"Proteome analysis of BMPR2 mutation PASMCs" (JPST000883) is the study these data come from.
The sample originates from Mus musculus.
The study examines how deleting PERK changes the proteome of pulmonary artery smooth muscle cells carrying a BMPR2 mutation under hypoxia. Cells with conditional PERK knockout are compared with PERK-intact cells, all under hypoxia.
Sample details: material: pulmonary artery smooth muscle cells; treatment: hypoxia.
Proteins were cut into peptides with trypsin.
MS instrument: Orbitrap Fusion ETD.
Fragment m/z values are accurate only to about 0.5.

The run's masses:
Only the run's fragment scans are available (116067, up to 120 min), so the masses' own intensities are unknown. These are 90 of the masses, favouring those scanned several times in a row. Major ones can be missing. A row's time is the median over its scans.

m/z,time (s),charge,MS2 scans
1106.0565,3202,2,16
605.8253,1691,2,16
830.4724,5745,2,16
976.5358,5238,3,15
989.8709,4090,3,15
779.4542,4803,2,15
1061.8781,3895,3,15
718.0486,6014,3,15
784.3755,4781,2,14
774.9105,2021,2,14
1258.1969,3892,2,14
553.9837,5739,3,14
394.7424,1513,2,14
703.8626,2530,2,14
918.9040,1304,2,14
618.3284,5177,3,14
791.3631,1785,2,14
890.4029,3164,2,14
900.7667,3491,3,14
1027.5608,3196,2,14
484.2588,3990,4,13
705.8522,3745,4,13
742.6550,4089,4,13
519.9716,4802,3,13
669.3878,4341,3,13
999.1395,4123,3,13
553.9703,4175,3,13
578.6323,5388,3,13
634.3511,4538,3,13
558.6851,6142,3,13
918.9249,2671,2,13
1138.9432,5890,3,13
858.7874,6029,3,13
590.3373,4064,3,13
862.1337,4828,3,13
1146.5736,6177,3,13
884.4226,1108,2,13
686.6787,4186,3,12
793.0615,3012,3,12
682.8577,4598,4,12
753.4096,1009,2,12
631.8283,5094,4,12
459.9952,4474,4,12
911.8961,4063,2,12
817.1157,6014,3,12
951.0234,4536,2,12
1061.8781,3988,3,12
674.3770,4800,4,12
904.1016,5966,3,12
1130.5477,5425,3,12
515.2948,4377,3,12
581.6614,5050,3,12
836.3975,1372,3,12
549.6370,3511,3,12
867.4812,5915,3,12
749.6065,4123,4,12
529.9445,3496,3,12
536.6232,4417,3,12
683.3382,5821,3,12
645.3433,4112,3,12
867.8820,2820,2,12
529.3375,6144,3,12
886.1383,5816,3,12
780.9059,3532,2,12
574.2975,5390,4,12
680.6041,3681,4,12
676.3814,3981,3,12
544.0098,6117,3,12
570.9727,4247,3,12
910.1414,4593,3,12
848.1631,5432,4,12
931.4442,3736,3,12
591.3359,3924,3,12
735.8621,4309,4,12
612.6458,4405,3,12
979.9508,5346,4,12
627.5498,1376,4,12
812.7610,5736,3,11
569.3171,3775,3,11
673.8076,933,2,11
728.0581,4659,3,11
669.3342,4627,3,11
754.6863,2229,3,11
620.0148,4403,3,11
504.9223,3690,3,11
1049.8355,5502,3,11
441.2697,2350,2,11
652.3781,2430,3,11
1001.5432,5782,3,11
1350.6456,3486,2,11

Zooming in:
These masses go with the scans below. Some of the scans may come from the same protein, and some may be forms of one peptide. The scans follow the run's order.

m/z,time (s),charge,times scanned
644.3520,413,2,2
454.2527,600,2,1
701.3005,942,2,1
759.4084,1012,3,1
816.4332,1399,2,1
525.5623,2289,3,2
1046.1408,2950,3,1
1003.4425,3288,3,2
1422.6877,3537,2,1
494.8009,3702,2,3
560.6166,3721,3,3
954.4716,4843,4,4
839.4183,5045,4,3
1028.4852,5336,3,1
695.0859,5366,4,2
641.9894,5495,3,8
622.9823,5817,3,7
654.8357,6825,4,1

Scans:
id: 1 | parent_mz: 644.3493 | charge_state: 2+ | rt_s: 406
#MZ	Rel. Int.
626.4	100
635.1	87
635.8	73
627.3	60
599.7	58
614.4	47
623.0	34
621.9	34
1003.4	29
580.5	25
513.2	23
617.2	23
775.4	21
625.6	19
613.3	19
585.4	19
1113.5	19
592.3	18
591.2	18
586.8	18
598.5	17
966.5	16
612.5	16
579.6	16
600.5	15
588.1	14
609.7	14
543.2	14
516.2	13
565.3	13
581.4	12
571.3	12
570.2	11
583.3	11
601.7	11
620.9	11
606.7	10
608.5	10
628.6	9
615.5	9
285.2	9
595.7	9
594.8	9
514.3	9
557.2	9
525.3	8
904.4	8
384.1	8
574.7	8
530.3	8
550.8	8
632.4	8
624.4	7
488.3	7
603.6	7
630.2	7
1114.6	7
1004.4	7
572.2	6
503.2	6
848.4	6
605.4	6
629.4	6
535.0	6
Peptide call: KRVETSQHFR
Est. probability: 0.99
Runners-up: none found
Peak assignments: 285.2 = b_2, 384.1 = b_3, 513.2 = b_4, 514.3 = b_4 M+1, 570.2 = y_4-NH3, 580.5 = y_9(2+), 614.4 = b_5, 615.5 = b_5 M+1, 635.1 = prec-H2O(2+), 775.4 = y_6, 904.4 = y_7, 966.5 = b_8, 1003.4 = y_8, 1004.4 = y_8 M+1, 1113.5 = b_9, 1114.6 = b_9 M+1

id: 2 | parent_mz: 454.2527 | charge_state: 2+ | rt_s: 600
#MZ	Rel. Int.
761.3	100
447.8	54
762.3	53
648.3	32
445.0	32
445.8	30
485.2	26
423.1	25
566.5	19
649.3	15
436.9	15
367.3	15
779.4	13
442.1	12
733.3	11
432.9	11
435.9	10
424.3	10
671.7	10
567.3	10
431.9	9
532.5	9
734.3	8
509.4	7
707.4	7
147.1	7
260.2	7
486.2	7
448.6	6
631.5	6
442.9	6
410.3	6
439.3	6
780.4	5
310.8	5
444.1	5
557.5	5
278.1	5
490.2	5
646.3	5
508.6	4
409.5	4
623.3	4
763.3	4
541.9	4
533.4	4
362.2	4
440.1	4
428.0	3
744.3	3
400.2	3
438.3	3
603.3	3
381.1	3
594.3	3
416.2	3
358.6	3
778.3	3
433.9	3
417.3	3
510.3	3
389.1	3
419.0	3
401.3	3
Peptide call: AGRAEYLK
Est. probability: 0.99
Runners-up: none found
Peak assignments: 147.1 = y_1, 260.2 = y_2, 423.1 = y_3, 445.0 = prec-H2O(2+), 485.2 = b_5, 486.2 = b_5 M+1, 623.3 = y_5, 648.3 = b_6, 649.3 = b_6 M+1, 733.3 = a_7, 744.3 = b_7-NH3, 761.3 = b_7, 762.3 = b_7 M+1, 779.4 = y_6, 780.4 = y_6 M+1

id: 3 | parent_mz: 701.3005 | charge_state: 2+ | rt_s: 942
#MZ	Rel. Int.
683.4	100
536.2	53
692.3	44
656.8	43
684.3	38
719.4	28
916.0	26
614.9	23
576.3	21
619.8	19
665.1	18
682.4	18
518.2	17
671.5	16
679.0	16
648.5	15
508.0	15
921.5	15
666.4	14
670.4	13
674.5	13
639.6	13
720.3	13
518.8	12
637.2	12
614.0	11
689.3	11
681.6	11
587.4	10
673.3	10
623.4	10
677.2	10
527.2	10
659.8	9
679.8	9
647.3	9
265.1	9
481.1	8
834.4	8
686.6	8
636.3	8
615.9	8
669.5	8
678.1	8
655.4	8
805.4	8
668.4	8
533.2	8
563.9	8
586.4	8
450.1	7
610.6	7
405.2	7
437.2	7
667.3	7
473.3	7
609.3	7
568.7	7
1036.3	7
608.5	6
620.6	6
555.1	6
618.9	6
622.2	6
Peptide call: YSDDSDWKTER
Est. probability: 0.99
Runners-up: none found
Peak assignments: 405.2 = y_3, 481.1 = b_4, 518.8 = y_8(2+), 533.2 = y_4, 576.3 = y_9(2+), 619.8 = y_10(2+), 683.4 = b_6, 684.3 = b_6 M+1, 692.3 = prec-H2O(2+), 719.4 = y_5, 720.3 = y_5 M+1, 834.4 = y_6, 921.5 = y_7

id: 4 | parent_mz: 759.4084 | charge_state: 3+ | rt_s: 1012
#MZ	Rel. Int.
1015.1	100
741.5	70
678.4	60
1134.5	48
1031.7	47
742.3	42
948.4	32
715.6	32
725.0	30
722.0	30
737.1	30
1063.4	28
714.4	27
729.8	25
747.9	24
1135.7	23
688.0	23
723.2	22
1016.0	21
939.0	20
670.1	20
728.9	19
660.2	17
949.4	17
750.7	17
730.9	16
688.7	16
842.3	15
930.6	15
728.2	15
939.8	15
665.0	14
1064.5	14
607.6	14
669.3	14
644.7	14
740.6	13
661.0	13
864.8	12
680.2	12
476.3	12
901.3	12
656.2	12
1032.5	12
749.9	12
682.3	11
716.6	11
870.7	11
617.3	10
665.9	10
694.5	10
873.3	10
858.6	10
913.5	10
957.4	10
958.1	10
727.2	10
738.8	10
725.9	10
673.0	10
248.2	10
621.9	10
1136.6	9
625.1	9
Peptide call: ITGKNQVTATKADGSTQVIDTK
Est. probability: 0.99
Runners-up: none found
Peak assignments: 248.2 = y_2, 476.3 = y_4, 607.6 = b_12(2+), 665.0 = b_13(2+), 722.0 = y_21(3+), 737.1 = b_15(2+), 741.5 = b_7, 913.5 = b_9, 939.0 = y_18(2+), 948.4 = y_9, 949.4 = y_9 M+1, 957.4 = b_19(2+), 1015.1 = b_20(2+), 1031.7 = y_20(2+), 1063.4 = y_10, 1064.5 = y_10 M+1, 1134.5 = y_11, 1135.7 = y_11 M+1

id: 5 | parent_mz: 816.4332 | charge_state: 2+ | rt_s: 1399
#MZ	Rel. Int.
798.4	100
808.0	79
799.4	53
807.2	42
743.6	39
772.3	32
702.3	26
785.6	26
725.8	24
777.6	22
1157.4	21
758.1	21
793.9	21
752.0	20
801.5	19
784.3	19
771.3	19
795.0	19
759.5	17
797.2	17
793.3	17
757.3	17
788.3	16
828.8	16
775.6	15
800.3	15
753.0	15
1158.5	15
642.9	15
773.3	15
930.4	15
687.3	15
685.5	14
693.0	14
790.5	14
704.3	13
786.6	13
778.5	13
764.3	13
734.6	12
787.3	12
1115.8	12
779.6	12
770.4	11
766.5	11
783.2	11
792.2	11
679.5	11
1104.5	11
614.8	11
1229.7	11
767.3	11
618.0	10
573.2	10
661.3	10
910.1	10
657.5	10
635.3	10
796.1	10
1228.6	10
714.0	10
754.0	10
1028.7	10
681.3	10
Peptide call: QISSLRDEVEAKEK
Est. probability: 0.98
Runners-up: none found
Peak assignments: 685.5 = b_6, 743.6 = b_13(2+) or y_13-H2O(2+), 807.2 = prec-H2O(2+), 1157.4 = b_10, 1158.5 = b_10 M+1, 1228.6 = b_11

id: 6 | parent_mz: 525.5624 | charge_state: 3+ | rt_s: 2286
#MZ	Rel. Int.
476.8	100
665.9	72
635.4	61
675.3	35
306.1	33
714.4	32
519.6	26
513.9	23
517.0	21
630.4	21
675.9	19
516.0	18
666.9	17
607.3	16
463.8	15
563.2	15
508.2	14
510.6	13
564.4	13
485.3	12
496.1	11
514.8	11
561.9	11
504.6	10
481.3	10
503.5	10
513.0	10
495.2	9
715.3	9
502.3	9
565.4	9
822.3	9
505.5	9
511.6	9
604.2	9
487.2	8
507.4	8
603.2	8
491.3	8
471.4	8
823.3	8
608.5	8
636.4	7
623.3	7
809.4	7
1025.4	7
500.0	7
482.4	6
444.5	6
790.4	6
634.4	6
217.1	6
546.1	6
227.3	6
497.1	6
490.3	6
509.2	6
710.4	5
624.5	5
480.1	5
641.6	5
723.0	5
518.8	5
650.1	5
Peptide call: FPAMSDAYDRDMR
Est. probability: 0.95
Runners-up: none found
Peak assignments: 217.1 = a_2, 227.3 = b_2-H2O, 306.1 = y_2, 463.8 = y_7(2+), 476.8 = y_12(3+), 500.0 = b_9(2+), 519.6 = prec-H2O(3+), 630.4 = y_10(2+), 635.4 = b_11(2+), 665.9 = y_11(2+), 675.3 = y_5-NH3, 714.4 = y_12(2+)

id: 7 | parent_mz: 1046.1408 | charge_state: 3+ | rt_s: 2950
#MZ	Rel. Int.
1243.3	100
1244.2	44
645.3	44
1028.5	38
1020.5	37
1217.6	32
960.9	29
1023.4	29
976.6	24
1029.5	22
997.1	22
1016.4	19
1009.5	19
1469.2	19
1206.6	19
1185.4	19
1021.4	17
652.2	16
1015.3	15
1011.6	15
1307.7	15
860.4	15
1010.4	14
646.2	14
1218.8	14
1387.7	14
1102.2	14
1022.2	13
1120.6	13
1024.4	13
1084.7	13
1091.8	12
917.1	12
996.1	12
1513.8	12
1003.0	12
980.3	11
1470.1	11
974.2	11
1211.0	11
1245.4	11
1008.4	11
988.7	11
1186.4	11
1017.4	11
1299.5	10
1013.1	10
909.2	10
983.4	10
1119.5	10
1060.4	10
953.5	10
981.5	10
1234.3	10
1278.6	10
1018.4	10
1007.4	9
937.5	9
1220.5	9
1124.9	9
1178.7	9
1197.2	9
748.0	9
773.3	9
Peptide call: KAYC(cam)EPC(cam)YINTLEQC(cam)SVC(cam)SKPIMER
Est. probability: 0.99
Runners-up: none found
Peak assignments: 645.3 = y_5, 646.2 = y_5 M+1, 652.2 = b_5, 748.0 = y_12(2+), 773.3 = y_6, 860.4 = y_7, 909.2 = b_7, 976.6 = y_16(2+), 1009.5 = b_16(2+), 1020.5 = y_8, 1021.4 = y_8 M+1, 1119.5 = y_9, 1185.4 = b_9, 1186.4 = b_9 M+1, 1206.6 = y_10, 1243.3 = y_20(2+), 1299.5 = b_10, 1307.7 = y_21(2+), 1387.7 = y_22(2+), 1469.2 = y_23(2+)

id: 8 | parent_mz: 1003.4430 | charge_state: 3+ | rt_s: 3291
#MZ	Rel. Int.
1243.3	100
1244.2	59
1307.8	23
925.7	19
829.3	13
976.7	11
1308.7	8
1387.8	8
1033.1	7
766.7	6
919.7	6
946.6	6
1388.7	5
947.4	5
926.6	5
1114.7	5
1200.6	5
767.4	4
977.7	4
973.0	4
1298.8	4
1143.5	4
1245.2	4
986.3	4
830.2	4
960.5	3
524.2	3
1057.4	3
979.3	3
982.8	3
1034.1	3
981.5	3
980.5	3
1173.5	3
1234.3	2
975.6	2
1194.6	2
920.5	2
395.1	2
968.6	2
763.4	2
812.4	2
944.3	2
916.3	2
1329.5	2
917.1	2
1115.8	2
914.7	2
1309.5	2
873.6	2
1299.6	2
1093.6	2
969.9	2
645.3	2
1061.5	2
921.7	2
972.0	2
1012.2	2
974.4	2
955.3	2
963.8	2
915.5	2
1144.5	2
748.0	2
Relative to scan 7, the neutral mass is about 128.09 Da lighter. Shared peaks include that scan's y_5, y_16(2+), y_20(2+), y_21(2+) and y_22(2+). Moved by the same mass: scan 7's b_5 to 524.2 (b_4 here), b_9 to 1057.4 (b_8 here).
Peptide call: AYC(cam)EPC(cam)YINTLEQC(cam)SVC(cam)SKPIMER
Est. probability: 0.90
Runners-up: none found
Peak assignments: 395.1 = b_3, 524.2 = b_4, 645.3 = y_5, 812.4 = y_13(2+), 829.3 = y_20(3+), 925.7 = y_22(3+), 944.3 = b_7, 976.7 = y_16(2+), 1033.1 = y_17(2+), 1057.4 = b_8, 1114.7 = y_18(2+), 1194.6 = y_19(2+), 1243.3 = y_20(2+), 1307.8 = y_21(2+), 1387.8 = y_22(2+)

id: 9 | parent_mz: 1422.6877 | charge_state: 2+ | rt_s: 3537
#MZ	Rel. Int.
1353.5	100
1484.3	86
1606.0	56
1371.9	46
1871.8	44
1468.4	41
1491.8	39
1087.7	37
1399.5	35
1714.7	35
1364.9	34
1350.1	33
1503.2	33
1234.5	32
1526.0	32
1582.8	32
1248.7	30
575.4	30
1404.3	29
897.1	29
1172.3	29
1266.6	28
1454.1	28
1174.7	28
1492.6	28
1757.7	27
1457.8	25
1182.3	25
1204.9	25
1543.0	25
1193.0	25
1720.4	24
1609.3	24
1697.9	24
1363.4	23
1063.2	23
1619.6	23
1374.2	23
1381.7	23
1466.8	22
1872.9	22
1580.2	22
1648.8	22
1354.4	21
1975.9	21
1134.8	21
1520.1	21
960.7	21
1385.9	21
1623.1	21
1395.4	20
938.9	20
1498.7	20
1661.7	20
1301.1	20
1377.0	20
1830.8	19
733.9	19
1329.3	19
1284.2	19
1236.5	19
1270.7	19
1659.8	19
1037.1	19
Peptide call: KFEFIQDESGGDKEFLGNLDNNSLK
Est. probability: 0.90
Runners-up: none found
Peak assignments: 575.4 = y_5, 1087.7 = y_10, 1234.5 = y_11, 1353.5 = b_12, 1354.4 = b_12 M+1, 1363.4 = y_12, 1491.8 = y_13, 1492.6 = y_13 M+1, 1757.7 = b_15

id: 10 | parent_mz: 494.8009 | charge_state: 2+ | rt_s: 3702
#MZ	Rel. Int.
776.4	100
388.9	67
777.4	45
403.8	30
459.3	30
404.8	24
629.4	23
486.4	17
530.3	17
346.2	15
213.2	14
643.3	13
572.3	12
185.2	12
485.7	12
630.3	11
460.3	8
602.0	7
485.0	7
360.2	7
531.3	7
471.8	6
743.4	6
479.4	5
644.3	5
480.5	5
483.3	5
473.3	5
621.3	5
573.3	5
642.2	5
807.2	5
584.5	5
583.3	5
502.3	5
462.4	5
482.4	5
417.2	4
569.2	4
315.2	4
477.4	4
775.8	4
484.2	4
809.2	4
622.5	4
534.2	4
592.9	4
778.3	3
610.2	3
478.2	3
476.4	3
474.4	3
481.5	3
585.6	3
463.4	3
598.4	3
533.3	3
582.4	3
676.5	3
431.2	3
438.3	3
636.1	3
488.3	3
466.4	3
Peptide call: LVFGLLNGR
Est. probability: 0.99
Runners-up: none found
Peak assignments: 185.2 = a_2, 213.2 = b_2, 346.2 = y_3, 360.2 = b_3, 388.9 = y_7(2+), 417.2 = b_4, 459.3 = y_4, 460.3 = y_4 M+1, 485.7 = prec-H2O(2+), 502.3 = a_5, 530.3 = b_5, 531.3 = b_5 M+1, 572.3 = y_5, 573.3 = y_5 M+1, 629.4 = y_6, 630.3 = y_6 M+1, 643.3 = b_6, 644.3 = b_6 M+1, 776.4 = y_7, 777.4 = y_7 M+1

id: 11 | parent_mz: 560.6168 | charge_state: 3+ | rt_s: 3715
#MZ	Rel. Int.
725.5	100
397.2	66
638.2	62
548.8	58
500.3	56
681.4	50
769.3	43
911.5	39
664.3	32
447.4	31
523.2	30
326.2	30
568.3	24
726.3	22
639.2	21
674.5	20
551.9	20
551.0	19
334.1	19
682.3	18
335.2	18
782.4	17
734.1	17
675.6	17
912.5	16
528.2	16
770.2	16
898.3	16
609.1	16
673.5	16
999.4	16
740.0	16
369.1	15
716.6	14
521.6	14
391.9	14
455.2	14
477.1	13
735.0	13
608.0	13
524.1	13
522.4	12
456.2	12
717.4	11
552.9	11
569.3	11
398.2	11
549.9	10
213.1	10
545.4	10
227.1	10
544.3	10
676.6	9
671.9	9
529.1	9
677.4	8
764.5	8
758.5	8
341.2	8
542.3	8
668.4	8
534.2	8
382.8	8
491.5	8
Peptide call: VINQILTEMDGMSTK
Est. probability: 0.99
Runners-up: none found
Peak assignments: 213.1 = b_2, 335.2 = y_3, 382.8 = b_7-H2O(2+), 391.9 = b_7(2+), 447.4 = b_8-H2O(2+), 455.2 = b_4, 500.3 = y_9(2+), 523.2 = y_5, 524.1 = y_5 M+1, 568.3 = b_5, 569.3 = b_5 M+1, 608.0 = b_11(2+), 638.2 = y_6, 639.2 = y_6 M+1, 664.3 = b_12-H2O(2+) or b_6-NH3, 673.5 = b_12(2+), 681.4 = b_6, 682.3 = b_6 M+1, 725.5 = y_13-H2O(2+), 769.3 = y_7, 770.2 = y_7 M+1, 898.3 = y_8, 911.5 = b_8, 912.5 = b_8 M+1, 999.4 = y_9

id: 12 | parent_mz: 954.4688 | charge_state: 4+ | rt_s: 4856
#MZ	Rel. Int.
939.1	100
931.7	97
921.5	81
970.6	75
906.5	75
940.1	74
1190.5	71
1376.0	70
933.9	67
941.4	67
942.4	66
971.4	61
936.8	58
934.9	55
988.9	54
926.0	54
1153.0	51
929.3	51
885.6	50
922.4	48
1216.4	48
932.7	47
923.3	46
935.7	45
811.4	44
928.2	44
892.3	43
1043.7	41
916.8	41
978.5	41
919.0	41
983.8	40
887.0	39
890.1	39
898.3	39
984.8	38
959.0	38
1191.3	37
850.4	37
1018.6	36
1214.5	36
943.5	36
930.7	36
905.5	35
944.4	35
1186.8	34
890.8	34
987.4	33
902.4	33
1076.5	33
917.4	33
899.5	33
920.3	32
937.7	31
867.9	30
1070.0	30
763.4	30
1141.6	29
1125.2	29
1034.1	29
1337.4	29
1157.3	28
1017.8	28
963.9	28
Peptide call: STDRVLGAHILGPGAGEMVNEAALALEYGASC(cam)EDIAR with an M+1 precursor
Est. probability: 0.55
Runners-up: STDRVLGAHILGPGAGEMVN(deam)EAALALEYGASC(cam)EDIAR, probability 0.25
Peak assignments for the first candidate: 763.4 = y_6, 850.4 = y_7, 921.5 = y_8, 922.4 = y_8 M+1, 931.7 = b_19(2+), 978.5 = y_9, 1141.6 = y_10, 1216.4 = b_25(2+), 1337.4 = b_27(2+)

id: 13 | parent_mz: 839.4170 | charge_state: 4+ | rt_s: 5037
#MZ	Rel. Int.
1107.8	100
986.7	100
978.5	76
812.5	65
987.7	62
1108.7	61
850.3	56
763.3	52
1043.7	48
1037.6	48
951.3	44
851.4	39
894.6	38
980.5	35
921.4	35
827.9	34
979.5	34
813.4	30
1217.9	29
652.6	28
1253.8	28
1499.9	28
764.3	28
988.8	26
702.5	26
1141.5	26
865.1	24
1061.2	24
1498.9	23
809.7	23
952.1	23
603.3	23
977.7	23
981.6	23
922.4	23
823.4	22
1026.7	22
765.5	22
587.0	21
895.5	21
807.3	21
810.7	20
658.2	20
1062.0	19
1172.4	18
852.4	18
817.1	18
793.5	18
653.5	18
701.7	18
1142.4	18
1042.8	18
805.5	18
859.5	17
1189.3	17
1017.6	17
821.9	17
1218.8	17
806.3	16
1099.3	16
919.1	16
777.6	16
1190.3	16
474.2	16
Peptide call: VLGAHILGPGAGEMVNEAALALEYGASC(cam)EDIAR
Est. probability: 0.99
Runners-up: none found
Peak assignments: 474.2 = y_4, 587.0 = b_13(2+), 603.3 = y_5, 652.6 = b_14(2+), 763.3 = y_6, 764.3 = y_6 M+1, 823.4 = b_17(2+), 850.3 = y_7, 851.4 = y_7 M+1, 894.6 = b_19(2+), 921.4 = y_8, 922.4 = y_8 M+1, 951.3 = b_20(2+), 978.5 = y_9, 979.5 = y_9 M+1, 986.7 = b_21(2+) or b_11, 1017.6 = y_19-H2O(2+), 1026.7 = y_19(2+), 1043.7 = b_12, 1107.8 = b_23(2+), 1141.5 = y_10, 1142.4 = y_10 M+1, 1189.3 = b_24(2+), 1217.9 = b_25(2+), 1498.9 = b_30(2+) or y_29-H2O(2+)

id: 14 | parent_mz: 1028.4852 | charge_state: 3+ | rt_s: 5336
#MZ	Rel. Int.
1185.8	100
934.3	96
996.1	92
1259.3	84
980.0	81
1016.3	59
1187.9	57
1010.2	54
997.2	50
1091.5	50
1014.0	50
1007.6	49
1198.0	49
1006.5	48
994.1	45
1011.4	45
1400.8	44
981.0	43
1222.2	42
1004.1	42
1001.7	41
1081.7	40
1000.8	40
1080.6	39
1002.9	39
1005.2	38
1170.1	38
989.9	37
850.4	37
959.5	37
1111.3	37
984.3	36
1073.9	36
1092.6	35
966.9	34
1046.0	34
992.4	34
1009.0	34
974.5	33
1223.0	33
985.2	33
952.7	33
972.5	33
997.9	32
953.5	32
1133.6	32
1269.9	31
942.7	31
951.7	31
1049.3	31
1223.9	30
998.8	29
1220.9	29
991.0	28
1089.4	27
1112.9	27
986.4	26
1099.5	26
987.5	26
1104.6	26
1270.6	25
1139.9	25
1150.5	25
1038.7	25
Peptide call: APDPWFSTYDSTC(cam)QIAQEIAEKIQER
Est. probability: 0.90
Runners-up: none found
Peak assignments: 952.7 = y_16(2+), 1010.2 = y_17(2+), 1091.5 = y_18(2+), 1185.8 = y_20(2+), 1259.3 = y_21(2+), 1400.8 = y_23(2+)

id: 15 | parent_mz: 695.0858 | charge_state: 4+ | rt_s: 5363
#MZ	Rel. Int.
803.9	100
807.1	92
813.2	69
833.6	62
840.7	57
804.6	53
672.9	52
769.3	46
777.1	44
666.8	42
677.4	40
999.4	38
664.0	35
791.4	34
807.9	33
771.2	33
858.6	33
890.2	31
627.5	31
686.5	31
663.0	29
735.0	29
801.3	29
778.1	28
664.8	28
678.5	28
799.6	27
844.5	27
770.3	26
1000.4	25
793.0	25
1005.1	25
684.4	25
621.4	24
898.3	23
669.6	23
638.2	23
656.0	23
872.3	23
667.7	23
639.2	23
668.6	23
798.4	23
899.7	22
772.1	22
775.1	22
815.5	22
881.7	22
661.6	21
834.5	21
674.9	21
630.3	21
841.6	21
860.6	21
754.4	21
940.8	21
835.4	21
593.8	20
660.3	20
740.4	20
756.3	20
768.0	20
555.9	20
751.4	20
Against scan 11, this peptide measures about 1097.49 Da heavier. Shared peaks include scan 11's y_6, y_7, y_8 and y_9. Shifted by that mass, divided by the ion's charge: that scan's b_7(2+) to 940.8 (b_20(2+) here).
Peptide call: GGNIGDGGGAADRVINQILTEMDGMSTK
Est. probability: 0.90
Runners-up: none found
Peak assignments: 638.2 = y_6, 656.0 = b_15(2+), 756.3 = b_10, 769.3 = y_7, 770.3 = y_7 M+1, 777.1 = b_17(2+), 833.6 = b_18(2+), 840.7 = y_15(2+), 890.2 = b_19(2+), 898.3 = y_8, 940.8 = b_20(2+), 999.4 = y_9, 1000.4 = y_9 M+1, 1005.1 = b_21(2+)

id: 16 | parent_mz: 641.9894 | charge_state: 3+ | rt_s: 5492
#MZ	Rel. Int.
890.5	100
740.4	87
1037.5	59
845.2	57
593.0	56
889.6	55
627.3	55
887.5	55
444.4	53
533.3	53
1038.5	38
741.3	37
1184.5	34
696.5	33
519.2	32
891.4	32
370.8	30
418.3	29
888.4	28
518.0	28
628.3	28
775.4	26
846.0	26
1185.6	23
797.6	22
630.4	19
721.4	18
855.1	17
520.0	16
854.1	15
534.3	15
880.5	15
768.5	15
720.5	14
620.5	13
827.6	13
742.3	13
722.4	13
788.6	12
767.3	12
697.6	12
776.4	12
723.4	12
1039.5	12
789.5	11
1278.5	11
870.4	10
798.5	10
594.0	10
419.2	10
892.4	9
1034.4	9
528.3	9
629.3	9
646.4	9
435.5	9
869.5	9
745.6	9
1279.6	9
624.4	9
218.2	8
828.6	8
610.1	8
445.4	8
Peptide call: QAAPC(cam)VLFFDELDSIAK
Est. probability: 0.99
Runners-up: none found
Peak assignments: 218.2 = y_2, 418.3 = y_4, 419.2 = y_4 M+1, 435.5 = b_8-H2O(2+), 444.4 = b_8(2+), 518.0 = b_9(2+), 519.2 = y_9(2+), 528.3 = b_5, 533.3 = y_5, 534.3 = y_5 M+1, 593.0 = y_10(2+), 627.3 = b_6, 628.3 = b_6 M+1, 646.4 = y_6, 696.5 = b_12(2+), 740.4 = b_7, 741.3 = b_7 M+1, 775.4 = y_7, 776.4 = y_7 M+1, 788.6 = b_14-H2O(2+), 797.6 = b_14(2+), 827.6 = y_14(2+), 845.2 = b_15-H2O(2+), 854.1 = b_15(2+) or y_15-H2O(2+), 869.5 = b_8-H2O, 880.5 = b_16-H2O(2+), 887.5 = b_8, 888.4 = b_8 M+1, 889.6 = b_16(2+), 890.5 = y_8, 891.4 = y_8 M+1, 1034.4 = b_9, 1037.5 = y_9, 1038.5 = y_9 M+1, 1184.5 = y_10, 1185.6 = y_10 M+1, 1278.5 = b_11, 1279.6 = b_11 M+1

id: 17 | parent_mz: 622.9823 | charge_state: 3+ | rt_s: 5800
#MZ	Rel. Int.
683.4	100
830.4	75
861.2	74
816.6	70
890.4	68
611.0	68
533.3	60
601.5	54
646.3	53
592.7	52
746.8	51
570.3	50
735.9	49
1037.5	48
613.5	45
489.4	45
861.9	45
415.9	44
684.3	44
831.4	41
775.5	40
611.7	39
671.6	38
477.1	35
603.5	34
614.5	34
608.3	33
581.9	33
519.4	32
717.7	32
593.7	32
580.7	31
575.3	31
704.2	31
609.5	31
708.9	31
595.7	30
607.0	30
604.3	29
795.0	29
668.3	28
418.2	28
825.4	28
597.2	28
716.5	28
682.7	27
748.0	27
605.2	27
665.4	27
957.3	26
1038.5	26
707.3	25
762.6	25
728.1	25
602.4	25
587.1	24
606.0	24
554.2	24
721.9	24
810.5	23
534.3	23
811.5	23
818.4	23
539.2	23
Relative to scan 16, this peptide measures about 57.02 Da lighter. Recurring here: scan 16's y_4, y_5, y_6, y_7, y_8, y_9, y_9(2+) and y_10(2+). Shifted by that mass, divided by the ion's charge: that scan's b_6 to 570.3, b_7 to 683.4, b_8 to 830.4, b_8(2+) to 415.9, b_9(2+) to 489.4.
Peptide call: QAAPCVLFFDELDSIAK
Est. probability: 0.99
Runners-up: none found
Peak assignments: 415.9 = b_8(2+), 418.2 = y_4, 489.4 = b_9(2+), 519.4 = y_9(2+), 533.3 = y_5, 534.3 = y_5 M+1, 570.3 = b_6, 592.7 = y_10(2+), 646.3 = y_6, 665.4 = b_7-H2O, 683.4 = b_7, 684.3 = b_7 M+1, 716.5 = b_13-H2O(2+), 775.5 = y_7, 825.4 = b_15(2+) or y_15-H2O(2+), 830.4 = b_8, 831.4 = b_8 M+1, 861.2 = b_16(2+), 890.4 = y_8, 1037.5 = y_9, 1038.5 = y_9 M+1

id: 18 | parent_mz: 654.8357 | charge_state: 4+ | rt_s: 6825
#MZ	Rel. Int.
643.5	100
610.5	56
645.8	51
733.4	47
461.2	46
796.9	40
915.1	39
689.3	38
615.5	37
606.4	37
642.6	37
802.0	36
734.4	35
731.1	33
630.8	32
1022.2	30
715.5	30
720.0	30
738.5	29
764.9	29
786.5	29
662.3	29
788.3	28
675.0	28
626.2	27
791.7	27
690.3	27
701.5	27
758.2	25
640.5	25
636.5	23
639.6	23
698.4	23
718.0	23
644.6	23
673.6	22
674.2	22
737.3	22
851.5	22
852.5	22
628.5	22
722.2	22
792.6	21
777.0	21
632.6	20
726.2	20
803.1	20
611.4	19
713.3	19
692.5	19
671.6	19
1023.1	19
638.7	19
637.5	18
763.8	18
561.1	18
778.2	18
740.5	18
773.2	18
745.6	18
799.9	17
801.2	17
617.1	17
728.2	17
Peptide call: INAWTAQSNSAKEWLQVDLGTQR
Est. probability: 0.90
Runners-up: none found
Peak assignments: 461.2 = y_4, 689.3 = y_6, 701.5 = b_13(2+), 788.3 = y_7, 915.1 = b_16(2+), 1022.2 = b_18(2+)

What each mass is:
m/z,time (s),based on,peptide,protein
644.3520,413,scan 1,KRVETSQHFR,Tmpo
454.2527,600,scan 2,AGRAEYLK,Mfge8
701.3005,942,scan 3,YSDDSDWKTER,Tmem176b
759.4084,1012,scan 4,ITGKNQVTATKADGSTQVIDTK,Dld
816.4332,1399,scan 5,QISSLRDEVEAKEK,Kif5b
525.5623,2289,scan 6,FPAMSDAYDRDMR,Pnp
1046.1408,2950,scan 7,KAYC(cam)EPC(cam)YINTLEQC(cam)SVC(cam)SKPIMER,Lpp
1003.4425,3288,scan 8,AYC(cam)EPC(cam)YINTLEQC(cam)SVC(cam)SKPIMER,Lpp
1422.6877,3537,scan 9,KFEFIQDESGGDKEFLGNLDNNSLK,Mfge8
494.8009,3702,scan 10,LVFGLLNGR,Pnp
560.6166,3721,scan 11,VINQILTEMDGMSTK,Vcp
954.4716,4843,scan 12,STDRVLGAHILGPGAGEMVNEAALALEYGASC(cam)EDIAR with an M+1 precursor (uncertain),"Dld, if the peptide is right"
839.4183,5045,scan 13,VLGAHILGPGAGEMVNEAALALEYGASC(cam)EDIAR,Dld
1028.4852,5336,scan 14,APDPWFSTYDSTC(cam)QIAQEIAEKIQER,Stx8
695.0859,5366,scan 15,GGNIGDGGGAADRVINQILTEMDGMSTK,Vcp
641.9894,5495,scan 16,QAAPC(cam)VLFFDELDSIAK,Vcp
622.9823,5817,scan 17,QAAPCVLFFDELDSIAK,Vcp
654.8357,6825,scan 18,INAWTAQSNSAKEWLQVDLGTQR,Mfge8

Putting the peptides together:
- Scans 2, 9 and 18: 3 peptides of Lactadherin (Mfge8, P21956). These scans cover residues 227-234, 246-270 and 353-375 of its 463 residues.
- Scans 4 and 13: 2 peptides of Dihydrolipoyl dehydrogenase, mitochondrial (Dld, O08749). These scans cover residues 156-177 and 450-482 of its 509 residues. Scan 12 may belong here too.
- Scans 6 and 10: 2 peptides of Purine nucleoside phosphorylase (Pnp, P23492). These scans cover residues 68-76 and 159-171 of its 289 residues.
- Scans 7 and 8: 2 peptides of Lipoma-preferred partner homolog (Lpp, Q8BFW7). These scans cover residues 463-487 of its 613 residues.
- Scans 11, 15, 16 and 17: 3 peptides of Transitional endoplasmic reticulum ATPase (Vcp, Q01853). These scans cover residues 568-584 and 587-614 of its 806 residues.